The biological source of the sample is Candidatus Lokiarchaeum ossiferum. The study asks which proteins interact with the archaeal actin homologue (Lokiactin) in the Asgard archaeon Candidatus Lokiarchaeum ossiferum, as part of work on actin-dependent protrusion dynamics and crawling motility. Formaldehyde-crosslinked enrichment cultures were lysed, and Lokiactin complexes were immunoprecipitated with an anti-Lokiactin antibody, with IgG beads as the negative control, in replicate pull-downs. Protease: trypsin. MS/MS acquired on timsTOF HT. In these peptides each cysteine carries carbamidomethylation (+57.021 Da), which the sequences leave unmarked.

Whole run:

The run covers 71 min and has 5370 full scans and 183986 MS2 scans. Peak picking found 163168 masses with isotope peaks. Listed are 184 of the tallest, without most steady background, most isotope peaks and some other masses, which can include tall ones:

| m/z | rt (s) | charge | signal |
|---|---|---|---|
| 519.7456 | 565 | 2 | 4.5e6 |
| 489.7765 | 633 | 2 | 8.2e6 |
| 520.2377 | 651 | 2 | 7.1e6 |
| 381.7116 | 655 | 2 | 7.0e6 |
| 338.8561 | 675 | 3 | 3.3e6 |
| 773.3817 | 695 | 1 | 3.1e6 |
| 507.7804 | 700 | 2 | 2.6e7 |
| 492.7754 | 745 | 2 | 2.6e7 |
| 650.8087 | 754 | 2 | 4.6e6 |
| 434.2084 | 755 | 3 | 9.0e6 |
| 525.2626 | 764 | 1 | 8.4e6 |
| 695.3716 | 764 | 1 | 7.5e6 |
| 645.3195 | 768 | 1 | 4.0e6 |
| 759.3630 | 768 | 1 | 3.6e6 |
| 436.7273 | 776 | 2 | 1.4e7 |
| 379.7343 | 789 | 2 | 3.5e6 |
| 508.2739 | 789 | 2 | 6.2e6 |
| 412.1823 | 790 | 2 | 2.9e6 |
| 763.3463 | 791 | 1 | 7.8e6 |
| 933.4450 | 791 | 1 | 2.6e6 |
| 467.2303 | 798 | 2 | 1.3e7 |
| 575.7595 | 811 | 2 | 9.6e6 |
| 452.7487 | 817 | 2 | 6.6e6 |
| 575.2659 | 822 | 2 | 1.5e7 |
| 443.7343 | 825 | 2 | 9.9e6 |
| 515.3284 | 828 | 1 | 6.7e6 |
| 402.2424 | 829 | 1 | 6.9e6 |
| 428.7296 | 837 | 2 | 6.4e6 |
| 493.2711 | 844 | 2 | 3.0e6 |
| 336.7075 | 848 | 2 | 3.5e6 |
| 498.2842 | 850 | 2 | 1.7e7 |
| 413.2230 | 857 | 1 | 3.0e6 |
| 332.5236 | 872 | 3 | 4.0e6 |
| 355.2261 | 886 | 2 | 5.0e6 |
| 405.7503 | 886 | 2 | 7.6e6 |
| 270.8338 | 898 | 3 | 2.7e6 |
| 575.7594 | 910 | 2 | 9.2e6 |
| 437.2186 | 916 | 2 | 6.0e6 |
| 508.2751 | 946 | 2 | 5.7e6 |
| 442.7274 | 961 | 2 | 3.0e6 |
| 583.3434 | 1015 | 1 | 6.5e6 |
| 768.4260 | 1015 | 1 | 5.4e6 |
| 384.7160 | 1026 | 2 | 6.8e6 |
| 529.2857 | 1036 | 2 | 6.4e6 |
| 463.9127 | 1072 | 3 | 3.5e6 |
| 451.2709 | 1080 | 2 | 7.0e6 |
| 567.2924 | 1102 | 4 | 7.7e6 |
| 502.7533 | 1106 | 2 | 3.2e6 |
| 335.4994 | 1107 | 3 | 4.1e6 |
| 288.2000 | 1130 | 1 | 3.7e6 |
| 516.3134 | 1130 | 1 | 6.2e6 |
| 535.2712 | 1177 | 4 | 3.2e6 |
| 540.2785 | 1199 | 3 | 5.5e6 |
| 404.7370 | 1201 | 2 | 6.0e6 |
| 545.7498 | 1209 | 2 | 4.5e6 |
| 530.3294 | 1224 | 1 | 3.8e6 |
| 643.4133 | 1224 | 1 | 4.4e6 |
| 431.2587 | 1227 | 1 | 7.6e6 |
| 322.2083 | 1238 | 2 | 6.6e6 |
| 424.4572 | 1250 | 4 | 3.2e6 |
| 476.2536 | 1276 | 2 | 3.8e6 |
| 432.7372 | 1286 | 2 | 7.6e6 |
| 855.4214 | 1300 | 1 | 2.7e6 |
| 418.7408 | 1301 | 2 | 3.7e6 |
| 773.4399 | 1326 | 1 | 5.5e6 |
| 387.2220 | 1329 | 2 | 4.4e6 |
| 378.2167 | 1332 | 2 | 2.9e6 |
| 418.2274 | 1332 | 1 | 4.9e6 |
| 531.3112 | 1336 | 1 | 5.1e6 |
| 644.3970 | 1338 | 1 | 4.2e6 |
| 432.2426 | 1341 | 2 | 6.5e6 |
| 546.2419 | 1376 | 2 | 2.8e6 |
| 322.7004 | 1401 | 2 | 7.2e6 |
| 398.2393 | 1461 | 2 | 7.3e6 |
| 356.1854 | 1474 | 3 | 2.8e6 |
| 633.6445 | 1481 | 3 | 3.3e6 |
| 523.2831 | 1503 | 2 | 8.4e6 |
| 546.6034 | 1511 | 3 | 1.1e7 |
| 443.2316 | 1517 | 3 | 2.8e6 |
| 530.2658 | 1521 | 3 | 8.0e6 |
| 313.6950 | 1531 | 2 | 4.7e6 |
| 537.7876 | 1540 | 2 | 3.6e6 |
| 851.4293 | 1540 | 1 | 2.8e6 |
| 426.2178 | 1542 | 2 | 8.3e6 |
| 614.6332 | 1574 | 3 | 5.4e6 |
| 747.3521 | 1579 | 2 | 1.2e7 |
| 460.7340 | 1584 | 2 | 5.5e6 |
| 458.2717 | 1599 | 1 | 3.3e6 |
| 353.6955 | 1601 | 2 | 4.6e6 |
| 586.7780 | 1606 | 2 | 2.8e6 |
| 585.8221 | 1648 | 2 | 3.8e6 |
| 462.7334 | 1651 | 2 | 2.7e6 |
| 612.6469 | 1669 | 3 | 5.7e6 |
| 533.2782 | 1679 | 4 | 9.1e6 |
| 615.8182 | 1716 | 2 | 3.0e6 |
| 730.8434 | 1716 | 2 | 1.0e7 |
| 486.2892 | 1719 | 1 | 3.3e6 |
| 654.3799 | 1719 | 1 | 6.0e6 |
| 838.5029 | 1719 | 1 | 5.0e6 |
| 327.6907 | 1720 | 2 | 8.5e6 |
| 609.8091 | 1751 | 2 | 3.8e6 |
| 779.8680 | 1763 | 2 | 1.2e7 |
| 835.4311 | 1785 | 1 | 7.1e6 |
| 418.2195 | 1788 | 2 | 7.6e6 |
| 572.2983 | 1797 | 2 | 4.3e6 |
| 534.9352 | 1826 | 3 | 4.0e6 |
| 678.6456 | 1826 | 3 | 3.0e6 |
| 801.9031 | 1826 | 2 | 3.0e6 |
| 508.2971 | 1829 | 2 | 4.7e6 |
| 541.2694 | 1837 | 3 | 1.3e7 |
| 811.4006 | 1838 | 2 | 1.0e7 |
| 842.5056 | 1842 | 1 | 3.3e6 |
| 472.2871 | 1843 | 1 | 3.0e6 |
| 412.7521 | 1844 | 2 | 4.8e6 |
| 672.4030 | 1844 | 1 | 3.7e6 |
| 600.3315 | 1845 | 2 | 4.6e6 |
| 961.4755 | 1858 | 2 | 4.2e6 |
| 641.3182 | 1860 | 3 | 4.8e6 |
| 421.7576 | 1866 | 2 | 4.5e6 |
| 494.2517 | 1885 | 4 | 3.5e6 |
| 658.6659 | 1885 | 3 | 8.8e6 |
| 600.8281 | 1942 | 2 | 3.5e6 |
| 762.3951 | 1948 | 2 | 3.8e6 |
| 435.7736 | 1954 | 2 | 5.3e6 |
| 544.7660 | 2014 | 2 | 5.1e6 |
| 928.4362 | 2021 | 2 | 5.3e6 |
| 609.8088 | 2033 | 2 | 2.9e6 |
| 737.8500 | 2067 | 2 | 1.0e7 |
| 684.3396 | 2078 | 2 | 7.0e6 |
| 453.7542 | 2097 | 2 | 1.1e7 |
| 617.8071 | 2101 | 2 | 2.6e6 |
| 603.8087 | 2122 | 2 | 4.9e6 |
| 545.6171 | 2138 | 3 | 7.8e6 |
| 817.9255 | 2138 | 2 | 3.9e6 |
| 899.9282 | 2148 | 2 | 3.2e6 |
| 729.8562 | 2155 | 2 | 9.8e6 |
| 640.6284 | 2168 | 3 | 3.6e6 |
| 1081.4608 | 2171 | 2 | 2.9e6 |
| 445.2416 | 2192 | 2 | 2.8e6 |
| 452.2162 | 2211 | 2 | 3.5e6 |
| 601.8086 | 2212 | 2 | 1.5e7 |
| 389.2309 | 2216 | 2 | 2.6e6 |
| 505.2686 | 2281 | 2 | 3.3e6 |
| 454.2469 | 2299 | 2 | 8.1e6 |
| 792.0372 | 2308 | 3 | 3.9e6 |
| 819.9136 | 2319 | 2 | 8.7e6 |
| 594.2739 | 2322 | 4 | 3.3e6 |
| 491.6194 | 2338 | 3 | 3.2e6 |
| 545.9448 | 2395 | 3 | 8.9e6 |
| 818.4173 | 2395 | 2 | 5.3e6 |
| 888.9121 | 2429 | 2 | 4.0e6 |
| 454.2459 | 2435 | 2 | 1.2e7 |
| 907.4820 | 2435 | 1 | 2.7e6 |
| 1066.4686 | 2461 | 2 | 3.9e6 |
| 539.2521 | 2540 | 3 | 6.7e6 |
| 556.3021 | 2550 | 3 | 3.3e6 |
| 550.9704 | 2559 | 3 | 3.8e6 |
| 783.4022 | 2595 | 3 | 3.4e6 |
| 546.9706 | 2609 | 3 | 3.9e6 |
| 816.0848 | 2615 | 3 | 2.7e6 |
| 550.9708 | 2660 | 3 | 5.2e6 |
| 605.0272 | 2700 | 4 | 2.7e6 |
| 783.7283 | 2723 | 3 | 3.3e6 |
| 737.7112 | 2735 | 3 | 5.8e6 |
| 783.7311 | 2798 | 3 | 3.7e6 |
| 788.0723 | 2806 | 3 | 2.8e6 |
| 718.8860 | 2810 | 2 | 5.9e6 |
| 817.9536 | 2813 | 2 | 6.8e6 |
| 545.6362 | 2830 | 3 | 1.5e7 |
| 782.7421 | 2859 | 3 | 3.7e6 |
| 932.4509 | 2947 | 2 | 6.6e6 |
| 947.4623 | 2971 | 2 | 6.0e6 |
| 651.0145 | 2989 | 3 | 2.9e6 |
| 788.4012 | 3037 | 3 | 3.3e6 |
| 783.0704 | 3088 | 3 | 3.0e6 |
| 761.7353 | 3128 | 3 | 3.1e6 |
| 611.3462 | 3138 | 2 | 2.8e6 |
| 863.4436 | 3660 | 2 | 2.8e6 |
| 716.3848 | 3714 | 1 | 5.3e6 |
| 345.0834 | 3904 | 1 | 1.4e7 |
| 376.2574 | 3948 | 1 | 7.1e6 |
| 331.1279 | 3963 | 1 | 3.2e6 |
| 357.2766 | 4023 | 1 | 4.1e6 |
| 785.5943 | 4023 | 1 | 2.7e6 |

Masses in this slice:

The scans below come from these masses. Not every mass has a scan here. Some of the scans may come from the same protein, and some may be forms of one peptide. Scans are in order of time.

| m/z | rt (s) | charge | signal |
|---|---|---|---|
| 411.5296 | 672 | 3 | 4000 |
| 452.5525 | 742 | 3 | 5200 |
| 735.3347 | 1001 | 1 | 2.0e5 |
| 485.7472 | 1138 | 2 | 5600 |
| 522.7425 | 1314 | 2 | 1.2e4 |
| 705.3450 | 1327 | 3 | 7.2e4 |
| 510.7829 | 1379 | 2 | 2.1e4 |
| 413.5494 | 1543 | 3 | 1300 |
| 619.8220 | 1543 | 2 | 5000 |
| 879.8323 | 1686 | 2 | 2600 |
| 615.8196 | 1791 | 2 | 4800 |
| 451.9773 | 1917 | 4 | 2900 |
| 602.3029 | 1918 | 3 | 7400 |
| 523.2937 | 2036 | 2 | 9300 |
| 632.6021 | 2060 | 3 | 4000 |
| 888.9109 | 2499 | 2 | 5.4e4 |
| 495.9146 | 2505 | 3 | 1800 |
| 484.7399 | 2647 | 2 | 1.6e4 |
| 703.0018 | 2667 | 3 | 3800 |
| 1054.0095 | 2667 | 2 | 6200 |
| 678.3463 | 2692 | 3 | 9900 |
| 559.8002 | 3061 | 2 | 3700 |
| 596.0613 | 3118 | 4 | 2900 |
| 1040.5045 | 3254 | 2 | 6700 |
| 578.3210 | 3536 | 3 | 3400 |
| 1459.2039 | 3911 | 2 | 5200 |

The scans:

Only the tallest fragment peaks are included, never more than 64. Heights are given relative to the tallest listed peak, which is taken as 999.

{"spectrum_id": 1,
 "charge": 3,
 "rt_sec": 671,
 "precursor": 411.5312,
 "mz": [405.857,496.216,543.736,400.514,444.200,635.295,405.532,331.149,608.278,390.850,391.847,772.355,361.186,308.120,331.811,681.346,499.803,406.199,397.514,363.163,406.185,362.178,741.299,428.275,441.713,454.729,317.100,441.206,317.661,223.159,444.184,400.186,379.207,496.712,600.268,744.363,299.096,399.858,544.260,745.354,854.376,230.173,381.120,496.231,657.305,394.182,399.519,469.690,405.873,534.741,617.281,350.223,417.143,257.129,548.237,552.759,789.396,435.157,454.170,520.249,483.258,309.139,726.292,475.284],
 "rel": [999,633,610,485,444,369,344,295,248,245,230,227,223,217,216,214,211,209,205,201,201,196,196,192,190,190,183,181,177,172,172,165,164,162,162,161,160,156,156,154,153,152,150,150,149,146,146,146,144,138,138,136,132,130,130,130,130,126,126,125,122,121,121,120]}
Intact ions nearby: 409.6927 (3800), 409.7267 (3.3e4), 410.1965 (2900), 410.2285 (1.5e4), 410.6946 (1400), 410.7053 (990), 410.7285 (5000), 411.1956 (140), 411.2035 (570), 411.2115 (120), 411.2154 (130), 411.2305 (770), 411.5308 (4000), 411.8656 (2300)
Leading candidate: QIHICHHCK [near certain, 99%]
Protein: Serine/threonine specific protein phosphatases domain-containing protein (NEF87_001228, A0ABY6HNQ9)
Identified fragments:
ion	m/z
p-NH3+++	405.857
y7++	496.216
b8++	543.736
y3+	444.200
b5-NH3+	635.295
p-H2O+++	405.532
y7+++	331.149
b6-NH3+	772.355
b3-NH3+	362.178
y5+	741.299
b5-H2O++	317.661
b3+	379.207
y6+	854.376
b8-H2O++	534.741
int HICH	548.237
y8++	552.759
int CHH	435.157

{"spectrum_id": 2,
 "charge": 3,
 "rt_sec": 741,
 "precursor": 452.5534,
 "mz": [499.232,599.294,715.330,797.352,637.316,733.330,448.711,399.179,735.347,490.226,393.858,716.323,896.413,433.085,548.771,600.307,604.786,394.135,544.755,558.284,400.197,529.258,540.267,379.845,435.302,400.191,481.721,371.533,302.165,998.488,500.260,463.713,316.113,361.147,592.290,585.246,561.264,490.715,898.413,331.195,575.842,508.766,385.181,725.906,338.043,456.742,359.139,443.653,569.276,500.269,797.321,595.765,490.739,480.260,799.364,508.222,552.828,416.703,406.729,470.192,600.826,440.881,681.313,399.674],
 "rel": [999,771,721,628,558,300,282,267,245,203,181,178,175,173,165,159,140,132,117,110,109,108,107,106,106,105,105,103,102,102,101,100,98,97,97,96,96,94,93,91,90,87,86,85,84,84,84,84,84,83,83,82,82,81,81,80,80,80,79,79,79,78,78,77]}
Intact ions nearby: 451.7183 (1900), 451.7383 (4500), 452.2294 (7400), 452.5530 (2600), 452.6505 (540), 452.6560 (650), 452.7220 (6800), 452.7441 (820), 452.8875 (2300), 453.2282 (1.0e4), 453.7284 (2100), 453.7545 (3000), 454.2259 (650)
Leading candidate: SATVTVCHSHTR [near certain, 99%]
Protein: Bifunctional protein FolD (folD, A0ABY6HMG5)
Identified fragments:
ion	m/z
y8++	499.232
y10++	599.294
y6+	797.352
y5+	637.316
y7++	448.711
y6++	399.179
y8-H2O++	490.226
y7+	896.413
y9++	548.771
y9-NH3++	540.267
y4+	500.260
y8-NH3++	490.715

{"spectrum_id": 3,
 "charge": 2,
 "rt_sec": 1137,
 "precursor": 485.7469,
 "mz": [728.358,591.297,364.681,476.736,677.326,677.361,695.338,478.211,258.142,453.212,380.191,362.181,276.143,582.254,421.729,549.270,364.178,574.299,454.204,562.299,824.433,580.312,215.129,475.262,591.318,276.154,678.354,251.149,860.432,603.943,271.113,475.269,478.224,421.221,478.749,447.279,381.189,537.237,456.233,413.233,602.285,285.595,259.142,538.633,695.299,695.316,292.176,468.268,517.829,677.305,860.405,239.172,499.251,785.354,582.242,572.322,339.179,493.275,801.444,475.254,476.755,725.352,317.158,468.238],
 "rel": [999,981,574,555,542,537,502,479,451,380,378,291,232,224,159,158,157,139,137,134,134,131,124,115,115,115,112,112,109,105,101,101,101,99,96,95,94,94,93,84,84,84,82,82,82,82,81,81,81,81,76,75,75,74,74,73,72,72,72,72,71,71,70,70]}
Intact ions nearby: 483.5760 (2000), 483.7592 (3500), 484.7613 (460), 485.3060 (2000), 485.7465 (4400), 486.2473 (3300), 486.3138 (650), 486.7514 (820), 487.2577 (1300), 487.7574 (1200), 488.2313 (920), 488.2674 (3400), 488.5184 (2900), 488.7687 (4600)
Leading candidate: EIHISDEK [near certain, 99%]
Protein: Serine/threonine specific protein phosphatases domain-containing protein (NEF87_001228, A0ABY6HNQ9)
Identified fragments:
ion	m/z
y6+	728.358
y5+	591.297
y6++	364.681
p-H2O++	476.736
b6-H2O+	677.326
b6+	695.338
y4+	478.211
y2-H2O+	258.142
b3+	380.191
b3-H2O+	362.181
b5-H2O+	562.299
b5+	580.312
y2+	276.154
int IH	251.149
b4-H2O+	475.269
y7++	421.221
b4+	493.275

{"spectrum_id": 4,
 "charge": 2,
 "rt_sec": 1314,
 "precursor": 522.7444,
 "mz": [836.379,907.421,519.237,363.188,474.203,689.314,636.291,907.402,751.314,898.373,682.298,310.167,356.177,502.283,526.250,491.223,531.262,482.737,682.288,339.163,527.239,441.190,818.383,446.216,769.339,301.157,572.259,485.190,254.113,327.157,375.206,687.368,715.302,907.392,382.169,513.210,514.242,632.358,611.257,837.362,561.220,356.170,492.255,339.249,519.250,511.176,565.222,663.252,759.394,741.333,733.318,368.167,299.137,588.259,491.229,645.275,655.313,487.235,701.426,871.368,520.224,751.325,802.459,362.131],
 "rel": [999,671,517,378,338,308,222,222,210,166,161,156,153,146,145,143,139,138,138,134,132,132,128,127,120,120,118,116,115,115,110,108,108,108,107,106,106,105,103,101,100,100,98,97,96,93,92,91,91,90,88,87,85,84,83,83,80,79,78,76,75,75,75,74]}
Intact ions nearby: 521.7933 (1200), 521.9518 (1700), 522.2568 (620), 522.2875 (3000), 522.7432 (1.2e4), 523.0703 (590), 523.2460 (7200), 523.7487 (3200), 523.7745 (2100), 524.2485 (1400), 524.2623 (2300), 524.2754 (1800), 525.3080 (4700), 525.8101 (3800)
Leading candidate: HAFYYSEK [near certain, 99%]
Protein: Serine/threonine specific protein phosphatases domain-containing protein (NEF87_001228, A0ABY6HNQ9)
Identified fragments:
ion	m/z
y6+	836.379
y7+	907.421
b4+	519.237
y3+	363.188
int FYY	474.203
y5+	689.314
b7+	898.373
b5+	682.298
y4+	526.250
y6-H2O+	818.383
b6+	769.339
b3+	356.170
a6+	741.333
b6-H2O+	751.325

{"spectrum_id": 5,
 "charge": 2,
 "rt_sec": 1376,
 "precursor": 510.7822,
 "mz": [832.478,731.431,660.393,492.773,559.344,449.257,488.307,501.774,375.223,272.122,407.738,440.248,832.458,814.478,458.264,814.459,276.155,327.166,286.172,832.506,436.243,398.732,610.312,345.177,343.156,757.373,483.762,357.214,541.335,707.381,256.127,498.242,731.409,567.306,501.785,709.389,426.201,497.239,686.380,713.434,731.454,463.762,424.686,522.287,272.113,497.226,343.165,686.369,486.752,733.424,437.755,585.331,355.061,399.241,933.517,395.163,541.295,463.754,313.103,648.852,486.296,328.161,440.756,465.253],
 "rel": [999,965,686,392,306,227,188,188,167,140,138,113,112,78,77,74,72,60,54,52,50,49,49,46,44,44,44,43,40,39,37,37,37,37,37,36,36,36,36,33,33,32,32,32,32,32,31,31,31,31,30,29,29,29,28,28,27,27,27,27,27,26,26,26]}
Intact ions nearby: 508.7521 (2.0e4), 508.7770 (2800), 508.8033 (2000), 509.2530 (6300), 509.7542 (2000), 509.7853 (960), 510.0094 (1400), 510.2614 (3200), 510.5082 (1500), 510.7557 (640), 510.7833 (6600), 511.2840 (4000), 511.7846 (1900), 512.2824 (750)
Leading candidate: STTATAIVEK [near certain, 99%]
Protein: Pyruvoyl-dependent arginine decarboxylase (pdaD, A0ABY6HQK8)
Identified fragments:
ion	m/z
y8+	832.478
y7+	731.431
y6+	660.393
y5+	559.344
y4+	488.307
p-H2O++	501.774
y3+	375.223
b3-H2O+	272.122
y8-H2O++	407.738
y9-H2O++	458.264
y8-H2O+	814.459
y2+	276.155
int TATA	345.177
y3-H2O+	357.214
y5-H2O+	541.335
b4-H2O+	343.165
y9+	933.517

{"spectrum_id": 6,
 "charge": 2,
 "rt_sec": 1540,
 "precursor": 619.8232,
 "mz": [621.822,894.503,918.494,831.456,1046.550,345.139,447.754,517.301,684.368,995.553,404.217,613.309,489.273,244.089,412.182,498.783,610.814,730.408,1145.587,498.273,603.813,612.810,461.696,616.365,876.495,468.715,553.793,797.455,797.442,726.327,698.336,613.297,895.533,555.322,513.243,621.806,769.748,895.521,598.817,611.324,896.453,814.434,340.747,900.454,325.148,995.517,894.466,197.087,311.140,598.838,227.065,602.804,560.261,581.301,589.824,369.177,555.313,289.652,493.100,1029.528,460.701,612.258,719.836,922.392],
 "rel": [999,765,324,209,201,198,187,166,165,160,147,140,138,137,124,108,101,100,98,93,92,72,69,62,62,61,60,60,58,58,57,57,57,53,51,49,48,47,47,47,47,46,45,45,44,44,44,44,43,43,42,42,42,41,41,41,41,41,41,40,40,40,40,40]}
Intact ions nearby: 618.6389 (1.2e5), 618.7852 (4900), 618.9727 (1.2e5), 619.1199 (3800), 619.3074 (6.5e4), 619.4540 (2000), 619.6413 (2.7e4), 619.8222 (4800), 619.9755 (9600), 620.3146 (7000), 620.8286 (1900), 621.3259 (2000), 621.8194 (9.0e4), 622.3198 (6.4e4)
Leading candidate: DQTPLETHGIK [near certain, 99%]
Protein: Serine/threonine specific protein phosphatases domain-containing protein (NEF87_001228, A0ABY6HNQ9)
Identified fragments:
ion	m/z
y8+	894.503
b3+	345.139
y8++	447.754
y6+	684.368
y9+	995.553
y9-H2O++	489.273
b2+	244.089
p-H2O++	610.814
y9++	498.273
y8-H2O+	876.495
y10-NH3++	553.793
y7+	797.455
y5+	555.322
b2-NH3+	227.065

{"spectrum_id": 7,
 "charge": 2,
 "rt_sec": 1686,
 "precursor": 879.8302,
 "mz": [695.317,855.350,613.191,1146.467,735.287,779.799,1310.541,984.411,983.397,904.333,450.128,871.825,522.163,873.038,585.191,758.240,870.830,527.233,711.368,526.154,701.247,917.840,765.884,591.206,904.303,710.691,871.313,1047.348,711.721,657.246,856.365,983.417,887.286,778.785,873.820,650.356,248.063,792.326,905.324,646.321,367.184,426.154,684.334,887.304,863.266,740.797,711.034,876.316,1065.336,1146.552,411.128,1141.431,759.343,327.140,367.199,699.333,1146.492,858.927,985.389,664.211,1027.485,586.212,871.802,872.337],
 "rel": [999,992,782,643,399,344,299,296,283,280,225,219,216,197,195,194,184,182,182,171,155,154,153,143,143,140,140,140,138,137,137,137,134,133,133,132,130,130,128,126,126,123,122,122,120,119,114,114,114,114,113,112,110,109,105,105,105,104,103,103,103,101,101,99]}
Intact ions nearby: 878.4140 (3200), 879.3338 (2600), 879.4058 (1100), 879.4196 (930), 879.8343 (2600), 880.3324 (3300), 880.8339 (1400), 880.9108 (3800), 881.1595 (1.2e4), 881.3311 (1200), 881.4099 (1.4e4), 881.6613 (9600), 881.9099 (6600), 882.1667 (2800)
Leading candidate: SDSCYYQCPACGYK [near certain, 99%]
Protein: Lysine--tRNA ligase (lysS, A0ABY6HSF0)
Identified fragments:
ion	m/z
y6+	695.317
y7+	855.350
b5+	613.191
y9+	1146.467
y11++	735.287
b4+	450.128
b6-H2O+	758.240
p-H2O++	870.830
y4+	527.233
b7+	904.303
p-NH3++	871.313
y8+	983.417
b7-NH3+	887.286
a7+	876.316
y3+	367.199

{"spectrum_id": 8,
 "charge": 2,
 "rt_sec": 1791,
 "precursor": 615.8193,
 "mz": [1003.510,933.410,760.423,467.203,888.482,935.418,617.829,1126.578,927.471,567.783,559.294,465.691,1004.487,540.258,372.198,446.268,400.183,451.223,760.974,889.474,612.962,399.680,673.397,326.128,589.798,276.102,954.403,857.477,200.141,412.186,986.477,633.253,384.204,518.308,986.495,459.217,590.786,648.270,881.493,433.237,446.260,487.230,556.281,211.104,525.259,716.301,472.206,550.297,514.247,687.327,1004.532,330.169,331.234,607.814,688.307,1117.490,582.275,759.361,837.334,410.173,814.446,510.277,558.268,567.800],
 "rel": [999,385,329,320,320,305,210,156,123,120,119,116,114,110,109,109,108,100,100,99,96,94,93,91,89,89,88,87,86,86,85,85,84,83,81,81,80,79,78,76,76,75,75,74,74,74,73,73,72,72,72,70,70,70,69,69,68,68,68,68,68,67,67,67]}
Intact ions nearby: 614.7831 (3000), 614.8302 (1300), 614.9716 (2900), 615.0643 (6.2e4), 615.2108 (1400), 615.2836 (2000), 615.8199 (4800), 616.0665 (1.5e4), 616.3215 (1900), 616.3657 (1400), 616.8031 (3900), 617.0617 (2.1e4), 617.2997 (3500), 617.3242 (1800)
Leading candidate: NLDQSQVDALK [near certain, 98%]
Protein: Lysine--tRNA ligase (lysS, A0ABY6HSF0)
Identified fragments:
ion	m/z
y9+	1003.510
y7+	760.423
y8+	888.482
y7-NH3++	372.198
y6+	673.397
a2+	200.141
y9-NH3+	986.477
y4+	446.260
y3+	331.234

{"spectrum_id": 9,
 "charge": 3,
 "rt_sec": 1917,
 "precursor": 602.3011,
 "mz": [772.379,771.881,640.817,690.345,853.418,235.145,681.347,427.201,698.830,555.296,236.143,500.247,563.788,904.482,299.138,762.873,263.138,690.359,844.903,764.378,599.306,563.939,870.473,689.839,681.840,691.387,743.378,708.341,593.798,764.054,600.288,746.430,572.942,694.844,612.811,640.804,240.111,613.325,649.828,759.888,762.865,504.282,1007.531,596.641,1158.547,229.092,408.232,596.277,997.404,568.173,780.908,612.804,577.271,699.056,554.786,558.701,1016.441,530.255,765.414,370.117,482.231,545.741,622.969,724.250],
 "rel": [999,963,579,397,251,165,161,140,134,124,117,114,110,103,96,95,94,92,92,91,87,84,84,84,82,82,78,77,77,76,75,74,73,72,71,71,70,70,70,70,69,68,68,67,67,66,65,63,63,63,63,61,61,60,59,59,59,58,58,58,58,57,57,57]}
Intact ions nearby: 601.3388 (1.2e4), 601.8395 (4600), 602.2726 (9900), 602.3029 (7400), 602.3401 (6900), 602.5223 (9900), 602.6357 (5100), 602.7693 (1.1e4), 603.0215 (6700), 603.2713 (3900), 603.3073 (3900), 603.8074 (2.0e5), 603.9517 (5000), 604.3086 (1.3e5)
Leading candidate: VYYVGDTHGSIIDTHK [near certain, 99%]
Protein: Serine/threonine specific protein phosphatases domain-containing protein (NEF87_001228, A0ABY6HNQ9)
Identified fragments:
ion	m/z
y14++ M+1	772.379
y14++	771.881
y12++	640.817
y13++	690.345
y15++	853.418
a2+	235.145
y13-H2O++	681.347
y4+	500.247
y14-H2O++	762.873
b2+	263.138
y15-NH3++	844.903
y8+	870.473
y13-NH3++	681.840
y5+	613.325
y9+	1007.531
y10++	554.786
y4-H2O+	482.231

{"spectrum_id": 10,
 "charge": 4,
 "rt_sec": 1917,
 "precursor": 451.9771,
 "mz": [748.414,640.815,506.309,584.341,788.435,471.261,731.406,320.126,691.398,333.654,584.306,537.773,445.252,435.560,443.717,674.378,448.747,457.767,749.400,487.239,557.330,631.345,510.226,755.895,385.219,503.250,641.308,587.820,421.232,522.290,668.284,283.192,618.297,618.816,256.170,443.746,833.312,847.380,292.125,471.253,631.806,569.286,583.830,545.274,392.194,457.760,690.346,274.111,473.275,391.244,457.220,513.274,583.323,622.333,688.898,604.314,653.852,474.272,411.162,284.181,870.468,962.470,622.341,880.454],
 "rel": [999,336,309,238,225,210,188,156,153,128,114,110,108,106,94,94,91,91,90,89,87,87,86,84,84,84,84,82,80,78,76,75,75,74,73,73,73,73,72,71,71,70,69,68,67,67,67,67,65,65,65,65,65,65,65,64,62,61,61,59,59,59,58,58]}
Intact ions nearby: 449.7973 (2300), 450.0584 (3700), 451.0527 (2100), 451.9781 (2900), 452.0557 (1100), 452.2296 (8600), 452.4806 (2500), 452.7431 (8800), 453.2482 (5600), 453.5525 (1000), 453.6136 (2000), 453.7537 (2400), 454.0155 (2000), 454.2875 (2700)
The same neutral mass as scan 9, in a different charge state and at about the same time. The peaks in common include scan 9's y8+, y12++ and y13++.
Leading candidate: VYYVGDTHGSIIDTHK [very likely, 90%]
Protein: Serine/threonine specific protein phosphatases domain-containing protein (NEF87_001228, A0ABY6HNQ9)
Identified fragments:
ion	m/z
y12++	640.815
y3+	385.219
y12-H2O++	631.806
y13++	690.346
y8+	870.468

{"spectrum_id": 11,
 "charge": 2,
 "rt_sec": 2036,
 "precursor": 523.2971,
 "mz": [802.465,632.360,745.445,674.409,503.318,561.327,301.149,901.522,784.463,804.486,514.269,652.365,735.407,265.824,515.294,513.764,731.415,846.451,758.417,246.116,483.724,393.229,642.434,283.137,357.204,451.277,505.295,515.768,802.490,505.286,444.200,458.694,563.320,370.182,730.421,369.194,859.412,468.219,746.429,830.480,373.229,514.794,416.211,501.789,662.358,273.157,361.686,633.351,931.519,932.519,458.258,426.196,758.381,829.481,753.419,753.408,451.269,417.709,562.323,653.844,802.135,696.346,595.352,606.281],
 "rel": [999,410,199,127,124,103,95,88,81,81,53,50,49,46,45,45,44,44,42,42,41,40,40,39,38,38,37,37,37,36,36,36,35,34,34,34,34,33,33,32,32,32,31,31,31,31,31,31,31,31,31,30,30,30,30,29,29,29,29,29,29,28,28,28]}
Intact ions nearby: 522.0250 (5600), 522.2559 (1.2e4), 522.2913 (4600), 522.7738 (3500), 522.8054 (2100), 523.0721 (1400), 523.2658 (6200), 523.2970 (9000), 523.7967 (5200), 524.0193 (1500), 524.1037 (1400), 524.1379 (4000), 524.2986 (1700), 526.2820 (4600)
Leading candidate: GSVGIESGLVK [near certain, 99%]
Protein: Lysine--tRNA ligase (lysS, A0ABY6HSF0)
Identified fragments:
ion	m/z
y8+	802.465
y6+	632.360
y7+	745.445
y5+	503.318
b4+	301.149
y9+	901.522
y8-H2O+	784.463
y8-NH3++	393.229
b4-H2O+	283.137
y7++	373.229
a4+	273.157
y9++	451.269

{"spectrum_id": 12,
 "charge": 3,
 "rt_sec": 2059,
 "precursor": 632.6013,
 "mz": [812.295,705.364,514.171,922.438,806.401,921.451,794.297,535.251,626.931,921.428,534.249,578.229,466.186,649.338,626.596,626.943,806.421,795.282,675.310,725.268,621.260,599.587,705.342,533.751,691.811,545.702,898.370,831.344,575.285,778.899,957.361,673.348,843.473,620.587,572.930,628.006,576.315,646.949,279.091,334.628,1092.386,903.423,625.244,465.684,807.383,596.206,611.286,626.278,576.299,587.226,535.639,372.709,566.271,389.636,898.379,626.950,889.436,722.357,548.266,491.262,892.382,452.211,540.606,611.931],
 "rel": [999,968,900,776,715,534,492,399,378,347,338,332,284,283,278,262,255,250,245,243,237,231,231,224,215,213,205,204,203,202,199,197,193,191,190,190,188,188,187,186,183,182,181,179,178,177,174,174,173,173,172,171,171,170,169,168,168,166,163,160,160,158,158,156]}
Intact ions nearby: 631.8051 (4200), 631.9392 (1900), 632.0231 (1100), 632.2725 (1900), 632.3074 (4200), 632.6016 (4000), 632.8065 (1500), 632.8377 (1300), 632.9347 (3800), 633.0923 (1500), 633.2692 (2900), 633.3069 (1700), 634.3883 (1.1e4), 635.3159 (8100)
Leading candidate: DHCTPGGSYDTGLDLCK [near certain, 99%]
Protein: Lysine--tRNA ligase (lysS, A0ABY6HSF0)
Identified fragments:
ion	m/z
b8+	812.295
y6+	705.364
b4+	514.171
y7+	806.401
b8-H2O+	794.297
y4+	535.251
p-NH3+++	626.931
y8+	921.428
y9-NH3++	534.249
p-H2O+++	626.596
b7+	725.268
y9-H2O++	533.751
y13++	691.811
b10++	545.702
b9-H2O+	957.361
b6++	334.628
y8-H2O+	903.423
b11-H2O++	587.226
y8-H2O++	452.211

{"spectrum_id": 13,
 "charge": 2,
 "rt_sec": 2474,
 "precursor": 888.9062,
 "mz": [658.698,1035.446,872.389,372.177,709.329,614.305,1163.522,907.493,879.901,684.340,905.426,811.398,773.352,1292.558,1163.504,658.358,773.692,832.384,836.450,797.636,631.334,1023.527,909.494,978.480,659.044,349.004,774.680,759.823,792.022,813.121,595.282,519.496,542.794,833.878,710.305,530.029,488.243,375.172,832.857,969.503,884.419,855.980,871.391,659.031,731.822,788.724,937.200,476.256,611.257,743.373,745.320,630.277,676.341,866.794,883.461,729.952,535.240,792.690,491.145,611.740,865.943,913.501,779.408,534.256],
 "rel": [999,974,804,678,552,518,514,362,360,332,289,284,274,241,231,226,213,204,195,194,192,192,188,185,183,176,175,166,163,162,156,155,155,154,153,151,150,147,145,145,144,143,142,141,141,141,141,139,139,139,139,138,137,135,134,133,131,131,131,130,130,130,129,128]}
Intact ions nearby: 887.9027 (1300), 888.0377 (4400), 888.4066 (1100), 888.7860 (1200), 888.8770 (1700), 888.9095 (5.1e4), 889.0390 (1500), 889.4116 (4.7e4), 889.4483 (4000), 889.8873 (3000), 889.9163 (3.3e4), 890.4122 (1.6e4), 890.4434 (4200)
Leading candidate: IEELEQYYNEYQR [near certain, 99%]
Protein: Lysine--tRNA ligase (lysS, A0ABY6HSF0)
Identified fragments:
ion	m/z
y7+	1035.446
y6+	872.389
b3+	372.177
y5+	709.329
b5+	614.305
p-H2O++	879.901
b7+	905.426
y9+	1292.558
y8+	1163.504
y4+	595.282
int LEQY	534.256

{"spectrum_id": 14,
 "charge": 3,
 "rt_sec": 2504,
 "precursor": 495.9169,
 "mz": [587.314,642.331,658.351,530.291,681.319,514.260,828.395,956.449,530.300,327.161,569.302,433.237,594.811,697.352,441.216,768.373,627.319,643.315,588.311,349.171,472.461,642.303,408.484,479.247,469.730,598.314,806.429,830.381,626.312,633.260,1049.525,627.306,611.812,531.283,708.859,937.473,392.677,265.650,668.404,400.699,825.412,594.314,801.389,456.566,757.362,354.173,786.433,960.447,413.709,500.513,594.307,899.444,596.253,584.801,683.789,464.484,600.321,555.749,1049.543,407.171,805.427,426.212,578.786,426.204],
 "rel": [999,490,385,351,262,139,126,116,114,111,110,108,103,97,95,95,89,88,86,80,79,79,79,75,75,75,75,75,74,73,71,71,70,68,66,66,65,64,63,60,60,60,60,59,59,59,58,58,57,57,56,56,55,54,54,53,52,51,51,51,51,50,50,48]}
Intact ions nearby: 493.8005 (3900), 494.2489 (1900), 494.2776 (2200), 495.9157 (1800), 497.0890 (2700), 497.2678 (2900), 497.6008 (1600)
Leading candidate: AMPHLMFAGPAGTGK [near certain, 99%]
Protein: Replication factor C small subunit (NEF87_001979, A0ABY6HT00)
Identified fragments:
ion	m/z
y7+	587.314
y13++	642.331
y8+	658.351
y6+	530.291
b6+	681.319
b7+	828.395
b9+	956.449
y7-H2O+	569.302
y5+	433.237
int PHLMFA	697.352
b8-H2O++	441.216
int MPHL	479.247
int PHLMF	626.312
y6++	265.650
y12-H2O++	584.801
y11+	1049.543
int MFAG	407.171
y9+	805.427

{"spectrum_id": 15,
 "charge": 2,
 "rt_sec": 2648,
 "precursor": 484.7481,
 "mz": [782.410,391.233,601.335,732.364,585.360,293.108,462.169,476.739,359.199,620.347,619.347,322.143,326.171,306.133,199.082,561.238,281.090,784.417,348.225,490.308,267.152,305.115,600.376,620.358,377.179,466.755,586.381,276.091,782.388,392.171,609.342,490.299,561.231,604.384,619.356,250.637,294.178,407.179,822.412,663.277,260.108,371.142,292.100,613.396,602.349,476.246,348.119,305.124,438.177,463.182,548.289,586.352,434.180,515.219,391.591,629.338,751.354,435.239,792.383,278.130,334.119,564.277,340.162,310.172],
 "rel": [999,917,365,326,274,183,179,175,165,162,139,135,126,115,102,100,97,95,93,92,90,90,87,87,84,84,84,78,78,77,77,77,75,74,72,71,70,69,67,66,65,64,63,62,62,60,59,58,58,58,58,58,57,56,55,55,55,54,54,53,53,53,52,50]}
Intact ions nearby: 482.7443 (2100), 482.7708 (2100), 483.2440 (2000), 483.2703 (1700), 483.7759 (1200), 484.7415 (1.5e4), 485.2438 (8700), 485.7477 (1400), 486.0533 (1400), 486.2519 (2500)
Leading candidate: WYEVPFK [very likely, 95%]
Protein: MPN domain-containing protein (NEF87_002993, A0ABY6HT66)
Identified fragments:
ion	m/z
y6+	782.410
y3+	391.233
y5-H2O+	601.335
y5+	619.347
int EVP	326.171
y4+	490.299
y2+	294.178
y5++	310.172

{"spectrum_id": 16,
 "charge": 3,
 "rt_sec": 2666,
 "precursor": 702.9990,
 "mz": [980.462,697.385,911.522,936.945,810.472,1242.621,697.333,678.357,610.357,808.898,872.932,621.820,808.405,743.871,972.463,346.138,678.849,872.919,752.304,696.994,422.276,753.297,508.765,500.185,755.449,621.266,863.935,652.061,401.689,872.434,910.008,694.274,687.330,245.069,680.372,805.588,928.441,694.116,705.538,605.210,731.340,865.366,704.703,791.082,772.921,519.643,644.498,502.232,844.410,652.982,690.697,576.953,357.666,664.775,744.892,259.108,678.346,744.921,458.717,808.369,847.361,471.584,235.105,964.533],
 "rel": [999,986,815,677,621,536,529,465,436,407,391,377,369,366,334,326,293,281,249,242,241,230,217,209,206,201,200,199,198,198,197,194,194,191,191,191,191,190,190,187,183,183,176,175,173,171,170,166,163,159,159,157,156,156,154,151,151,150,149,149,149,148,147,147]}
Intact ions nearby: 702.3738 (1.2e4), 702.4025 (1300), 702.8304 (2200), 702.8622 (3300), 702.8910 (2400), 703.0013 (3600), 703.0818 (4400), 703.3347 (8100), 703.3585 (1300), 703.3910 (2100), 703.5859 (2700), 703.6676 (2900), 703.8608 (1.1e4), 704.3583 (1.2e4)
Leading candidate: FSEQEMLSDETLSTSFKK [near certain, 99%]
Protein: MPN domain-containing protein (NEF87_002993, A0ABY6HT66)
Identified fragments:
ion	m/z
y17++	980.462
y6+	697.385
y8+	911.522
y16++	936.945
y7+	810.472
y11+	1242.621
p-NH3+++	697.333
y12++	678.357
y5+	610.357
y15++ M+1	872.932
y11++	621.820
y14++	808.405
y13++	743.871
b3-H2O+	346.138
b6+	752.304
p-H2O+++	696.994
y3+	422.276
y15++	872.434
y6-NH3+	680.372
y16-NH3++	928.441
b7+	865.366
int QEML	502.232
b7-H2O+	847.361
b2+	235.105

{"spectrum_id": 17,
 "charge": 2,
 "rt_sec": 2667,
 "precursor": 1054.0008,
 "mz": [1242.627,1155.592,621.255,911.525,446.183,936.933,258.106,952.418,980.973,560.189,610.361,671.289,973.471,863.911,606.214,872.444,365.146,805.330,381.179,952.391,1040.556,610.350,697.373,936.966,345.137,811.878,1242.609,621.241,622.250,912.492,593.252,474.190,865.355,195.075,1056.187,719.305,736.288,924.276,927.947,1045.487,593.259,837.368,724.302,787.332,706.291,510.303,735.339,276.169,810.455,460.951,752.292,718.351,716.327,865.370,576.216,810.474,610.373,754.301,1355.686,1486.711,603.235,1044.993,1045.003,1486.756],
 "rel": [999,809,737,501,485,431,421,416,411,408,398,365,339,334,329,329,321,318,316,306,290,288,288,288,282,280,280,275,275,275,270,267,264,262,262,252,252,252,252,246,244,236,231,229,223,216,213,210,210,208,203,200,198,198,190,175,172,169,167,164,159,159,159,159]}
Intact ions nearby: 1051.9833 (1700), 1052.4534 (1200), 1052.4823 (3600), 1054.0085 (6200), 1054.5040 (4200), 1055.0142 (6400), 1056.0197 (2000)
Same neutral mass as scan 16, in a different charge state and at about the same time. Shared peaks include that scan's b6+, b7+, y5+, y7+, y8+, y11+, y15++ and y16++.
Leading candidate: FSEQEMLSDETLSTSFKK [near certain, 99%]
Protein: MPN domain-containing protein (NEF87_002993, A0ABY6HT66)
Identified fragments:
ion	m/z
y11+	1242.627
y10+	1155.592
b5+	621.255
y8+	911.525
y16++	936.933
b8+	952.418
y5+	610.361
y15-NH3++	863.911
y15++	872.444
y9+	1040.556
b4-H2O+	474.190
y16-H2O++	927.947
p-NH3++	1045.487
a5+	593.259
a6+	724.302
b6+	752.292
b7+	865.370
y7+	810.474
y12+	1355.686
b5-H2O+	603.235
p-H2O++	1044.993
y13+	1486.756

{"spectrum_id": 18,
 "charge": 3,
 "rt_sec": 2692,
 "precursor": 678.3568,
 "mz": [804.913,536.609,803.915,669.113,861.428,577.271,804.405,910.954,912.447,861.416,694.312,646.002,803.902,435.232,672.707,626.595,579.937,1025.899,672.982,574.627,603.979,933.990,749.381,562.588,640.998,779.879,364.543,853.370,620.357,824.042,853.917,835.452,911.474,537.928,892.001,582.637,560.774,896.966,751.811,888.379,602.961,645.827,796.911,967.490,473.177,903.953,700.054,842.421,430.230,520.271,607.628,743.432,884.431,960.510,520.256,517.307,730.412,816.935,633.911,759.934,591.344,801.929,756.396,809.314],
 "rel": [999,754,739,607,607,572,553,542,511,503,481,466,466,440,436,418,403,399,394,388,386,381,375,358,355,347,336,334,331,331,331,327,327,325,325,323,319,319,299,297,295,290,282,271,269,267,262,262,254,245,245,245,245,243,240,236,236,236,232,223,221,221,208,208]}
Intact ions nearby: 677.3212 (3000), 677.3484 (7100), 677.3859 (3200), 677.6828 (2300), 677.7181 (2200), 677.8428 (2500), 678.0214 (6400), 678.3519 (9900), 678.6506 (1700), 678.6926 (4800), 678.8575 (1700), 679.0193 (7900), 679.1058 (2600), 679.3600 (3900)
Leading candidate: VLVDPGNGSGSHIGPMLLNR [likely, 75%]
Protein: Phosphoglucomutase/phosphomannomutase (NEF87_004644, A0ABY6I0Y3), if the peptide is right
Identified fragments:
ion	m/z
y16++	803.915
y17++	861.428
y18++	910.954
b12++	560.774
b14++	645.827
y19++	967.490
y6+	743.432

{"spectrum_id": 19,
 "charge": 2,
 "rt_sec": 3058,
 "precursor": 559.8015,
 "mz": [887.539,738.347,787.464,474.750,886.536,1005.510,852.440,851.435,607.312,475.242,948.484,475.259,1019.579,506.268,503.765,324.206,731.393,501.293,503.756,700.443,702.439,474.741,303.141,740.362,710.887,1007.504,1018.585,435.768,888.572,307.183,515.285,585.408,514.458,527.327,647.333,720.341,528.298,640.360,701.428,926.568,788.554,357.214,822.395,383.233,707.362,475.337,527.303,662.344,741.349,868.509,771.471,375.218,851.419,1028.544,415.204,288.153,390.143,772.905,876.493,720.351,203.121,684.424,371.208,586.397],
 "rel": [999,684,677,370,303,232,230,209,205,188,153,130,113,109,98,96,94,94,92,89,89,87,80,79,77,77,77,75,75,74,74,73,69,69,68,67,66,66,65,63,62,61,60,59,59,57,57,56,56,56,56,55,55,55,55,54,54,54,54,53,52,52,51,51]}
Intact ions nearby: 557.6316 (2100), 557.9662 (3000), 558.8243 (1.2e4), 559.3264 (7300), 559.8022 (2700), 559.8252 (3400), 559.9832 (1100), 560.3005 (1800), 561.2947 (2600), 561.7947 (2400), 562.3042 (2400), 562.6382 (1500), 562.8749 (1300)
Leading candidate: LGPLMTMLDK [near certain, 99%]
Protein: Lysine--tRNA ligase (lysS, A0ABY6HSF0)
Identified fragments:
ion	m/z
y6+	738.347
y8++	474.750
y9+	1005.510
y7+ M+1	852.440
y7+	851.435
y5+	607.312
y8+	948.484
y4+	506.268
y6-H2O+	720.341
y3-H2O+	357.214
y3+	375.218

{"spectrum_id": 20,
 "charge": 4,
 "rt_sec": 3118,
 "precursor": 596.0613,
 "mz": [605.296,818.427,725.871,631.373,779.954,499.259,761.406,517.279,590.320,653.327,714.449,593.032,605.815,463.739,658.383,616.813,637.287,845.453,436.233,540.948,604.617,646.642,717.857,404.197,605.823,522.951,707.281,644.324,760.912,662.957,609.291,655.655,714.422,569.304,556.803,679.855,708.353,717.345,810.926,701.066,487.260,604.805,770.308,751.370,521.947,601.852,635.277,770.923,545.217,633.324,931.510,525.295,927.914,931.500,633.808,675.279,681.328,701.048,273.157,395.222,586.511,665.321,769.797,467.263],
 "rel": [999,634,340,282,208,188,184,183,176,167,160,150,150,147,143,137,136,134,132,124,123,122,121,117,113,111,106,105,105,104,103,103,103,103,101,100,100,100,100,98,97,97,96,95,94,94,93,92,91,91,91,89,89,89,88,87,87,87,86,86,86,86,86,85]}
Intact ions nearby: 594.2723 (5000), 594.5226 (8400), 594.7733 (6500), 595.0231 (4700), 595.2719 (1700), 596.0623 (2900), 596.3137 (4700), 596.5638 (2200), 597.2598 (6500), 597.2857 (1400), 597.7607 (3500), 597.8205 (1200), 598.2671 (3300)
Leading candidate: RSDKPLDNAPDLQLGMLICPK [very likely, 90%]
Protein: Serine/threonine specific protein phosphatases domain-containing protein (NEF87_001228, A0ABY6HNQ9)
Identified fragments:
ion	m/z
b11++	605.296
y7+	818.427
b13++	725.871
b9++	499.259
y6+	761.406
y4+	517.279
b12-NH3++	653.327
b8++	463.739
b15+++	540.948
y3+	404.197
b13-NH3++	717.345
b15++	810.926
b4+	487.260
b14+++	521.947
y8+	931.510

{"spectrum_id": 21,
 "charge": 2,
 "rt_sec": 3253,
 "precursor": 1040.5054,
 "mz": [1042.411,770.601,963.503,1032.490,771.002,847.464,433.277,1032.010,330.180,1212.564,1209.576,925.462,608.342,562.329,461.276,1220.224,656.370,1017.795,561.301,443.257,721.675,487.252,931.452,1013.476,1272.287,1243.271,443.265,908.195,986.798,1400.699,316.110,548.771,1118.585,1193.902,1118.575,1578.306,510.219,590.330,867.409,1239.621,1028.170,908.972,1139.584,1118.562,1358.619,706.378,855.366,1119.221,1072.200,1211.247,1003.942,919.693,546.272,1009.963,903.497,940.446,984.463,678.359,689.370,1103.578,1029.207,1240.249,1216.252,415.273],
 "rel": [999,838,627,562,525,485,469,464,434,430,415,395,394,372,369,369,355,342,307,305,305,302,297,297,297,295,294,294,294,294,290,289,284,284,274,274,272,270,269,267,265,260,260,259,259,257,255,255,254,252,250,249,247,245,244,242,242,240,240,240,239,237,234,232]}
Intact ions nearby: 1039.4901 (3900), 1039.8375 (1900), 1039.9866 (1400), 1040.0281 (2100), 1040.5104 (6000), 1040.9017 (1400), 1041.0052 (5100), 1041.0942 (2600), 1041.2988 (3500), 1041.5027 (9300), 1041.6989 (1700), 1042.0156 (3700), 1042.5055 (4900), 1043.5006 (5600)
Leading candidate: LFSIFSCSQYGTQEITAK [toss-up, 60%]
Protein: Serine/threonine specific protein phosphatases domain-containing protein (NEF87_001228, A0ABY6HNQ9), if the peptide is right
Identified fragments:
ion	m/z
y8+	847.464
p-NH3++	1032.010
b3-H2O+	330.180
b5+	608.342
b4+	461.276
b4-H2O+	443.265
b5-H2O+	590.330
y6+	689.370

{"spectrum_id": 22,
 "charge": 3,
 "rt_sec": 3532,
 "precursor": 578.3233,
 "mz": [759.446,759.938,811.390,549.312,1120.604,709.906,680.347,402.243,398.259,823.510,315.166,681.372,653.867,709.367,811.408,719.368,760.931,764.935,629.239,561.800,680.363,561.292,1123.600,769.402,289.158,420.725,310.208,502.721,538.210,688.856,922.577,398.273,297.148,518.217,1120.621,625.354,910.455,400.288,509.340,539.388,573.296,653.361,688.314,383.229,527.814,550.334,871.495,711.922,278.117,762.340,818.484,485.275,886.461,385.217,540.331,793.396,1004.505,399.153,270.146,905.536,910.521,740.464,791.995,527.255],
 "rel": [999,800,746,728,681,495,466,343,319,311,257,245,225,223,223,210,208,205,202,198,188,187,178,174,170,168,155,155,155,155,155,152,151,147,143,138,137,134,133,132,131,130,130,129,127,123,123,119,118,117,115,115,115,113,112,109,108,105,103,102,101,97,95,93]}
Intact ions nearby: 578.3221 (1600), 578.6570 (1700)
Leading candidate: TNVIGKPIVMMFLNR [near certain, 99%]
Protein: Bifunctional protein FolD (folD, A0ABY6HMG5)
Identified fragments:
ion	m/z
y13++	759.446
y6+	811.390
y4+	549.312
y9+	1120.604
y12++	709.906
y5+	680.347
y3+	402.243
b8+	823.510
b3+	315.166
y2+	289.158
b9+	922.577
int VIGK	398.273
y7+	910.455
y11++	653.361
b5+	485.275
y3-NH3+	385.217
b9-NH3+	905.536

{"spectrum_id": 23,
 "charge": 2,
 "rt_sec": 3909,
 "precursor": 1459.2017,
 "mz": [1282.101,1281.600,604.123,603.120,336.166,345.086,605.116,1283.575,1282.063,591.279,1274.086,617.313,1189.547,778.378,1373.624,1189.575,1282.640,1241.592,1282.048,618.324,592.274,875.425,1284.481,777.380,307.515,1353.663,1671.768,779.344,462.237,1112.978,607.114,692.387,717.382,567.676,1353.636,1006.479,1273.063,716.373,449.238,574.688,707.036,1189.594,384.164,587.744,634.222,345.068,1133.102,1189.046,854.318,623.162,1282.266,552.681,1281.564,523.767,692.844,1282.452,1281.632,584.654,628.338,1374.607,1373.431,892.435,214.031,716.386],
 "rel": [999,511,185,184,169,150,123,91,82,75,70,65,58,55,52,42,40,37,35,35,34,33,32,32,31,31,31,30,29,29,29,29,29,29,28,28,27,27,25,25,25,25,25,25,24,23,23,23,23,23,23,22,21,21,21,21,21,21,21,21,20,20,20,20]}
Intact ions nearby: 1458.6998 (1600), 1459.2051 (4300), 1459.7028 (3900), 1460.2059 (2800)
Leading candidate: none found

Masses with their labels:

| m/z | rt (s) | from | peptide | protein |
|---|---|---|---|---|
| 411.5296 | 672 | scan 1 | QIHICHHCK | Serine/threonine specific protein phosphatases domain-containing protein (A0ABY6HNQ9) |
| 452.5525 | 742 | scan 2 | SATVTVCHSHTR | folD |
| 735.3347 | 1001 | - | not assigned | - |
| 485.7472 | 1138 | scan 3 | EIHISDEK | Serine/threonine specific protein phosphatases domain-containing protein (A0ABY6HNQ9) |
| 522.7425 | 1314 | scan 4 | HAFYYSEK | Serine/threonine specific protein phosphatases domain-containing protein (A0ABY6HNQ9) |
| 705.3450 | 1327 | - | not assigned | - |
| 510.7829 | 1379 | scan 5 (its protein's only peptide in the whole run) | STTATAIVEK | pdaD (rests on one peptide) |
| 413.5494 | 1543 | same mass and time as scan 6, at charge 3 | DQTPLETHGIK | Serine/threonine specific protein phosphatases domain-containing protein (A0ABY6HNQ9) |
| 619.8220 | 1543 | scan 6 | DQTPLETHGIK | Serine/threonine specific protein phosphatases domain-containing protein (A0ABY6HNQ9) |
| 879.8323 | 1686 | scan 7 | SDSCYYQCPACGYK | lysS |
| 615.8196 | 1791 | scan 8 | NLDQSQVDALK | lysS |
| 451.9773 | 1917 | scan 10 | VYYVGDTHGSIIDTHK | Serine/threonine specific protein phosphatases domain-containing protein (A0ABY6HNQ9) |
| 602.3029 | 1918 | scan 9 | VYYVGDTHGSIIDTHK | Serine/threonine specific protein phosphatases domain-containing protein (A0ABY6HNQ9) |
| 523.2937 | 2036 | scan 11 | GSVGIESGLVK | lysS |
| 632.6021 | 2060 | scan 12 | DHCTPGGSYDTGLDLCK | lysS |
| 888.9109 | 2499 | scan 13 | IEELEQYYNEYQR | lysS |
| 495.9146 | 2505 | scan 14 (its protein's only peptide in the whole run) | AMPHLMFAGPAGTGK | Replication factor C small subunit (A0ABY6HT00) (rests on one peptide) |
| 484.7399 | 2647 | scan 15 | WYEVPFK | MPN domain-containing protein (A0ABY6HT66) |
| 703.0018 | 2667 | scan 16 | FSEQEMLSDETLSTSFKK | MPN domain-containing protein (A0ABY6HT66) |
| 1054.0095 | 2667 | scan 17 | FSEQEMLSDETLSTSFKK | MPN domain-containing protein (A0ABY6HT66) |
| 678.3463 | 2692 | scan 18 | VLVDPGNGSGSHIGPMLLNR (uncertain) | Phosphoglucomutase/phosphomannomutase (A0ABY6I0Y3), if the peptide is right |
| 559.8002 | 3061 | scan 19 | LGPLMTMLDK | lysS |
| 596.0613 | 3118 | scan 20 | RSDKPLDNAPDLQLGMLICPK | Serine/threonine specific protein phosphatases domain-containing protein (A0ABY6HNQ9) |
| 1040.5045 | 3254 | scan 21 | LFSIFSCSQYGTQEITAK (uncertain) | Serine/threonine specific protein phosphatases domain-containing protein (A0ABY6HNQ9), if the peptide is right |
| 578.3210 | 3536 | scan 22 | TNVIGKPIVMMFLNR | folD |
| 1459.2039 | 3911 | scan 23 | not assigned | - |

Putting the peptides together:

- Scans 1, 3, 4, 6, 9, 10 and 20: 6 peptides of Serine/threonine specific protein phosphatases domain-containing protein (NEF87_001228, A0ABY6HNQ9). These scans cover residues 4-20, 60-91, 165-172 and 237-252 of its 509 residues. Scan 21 may belong here too.
- Scans 2 and 22: 2 peptides of Bifunctional protein FolD (folD, A0ABY6HMG5). These scans cover residues 170-196 of its 287 residues.
- Scans 7, 8, 11, 12, 13 and 19: 6 peptides of Lysine--tRNA ligase (lysS, A0ABY6HSF0). These scans cover residues 224-248, 272-288, 350-362, 493-503 and 555-564 of its 577 residues.
- Scans 15, 16 and 17: 2 peptides of MPN domain-containing protein (NEF87_002993, A0ABY6HT66). These scans cover residues 51-68 and 240-246 of its 278 residues.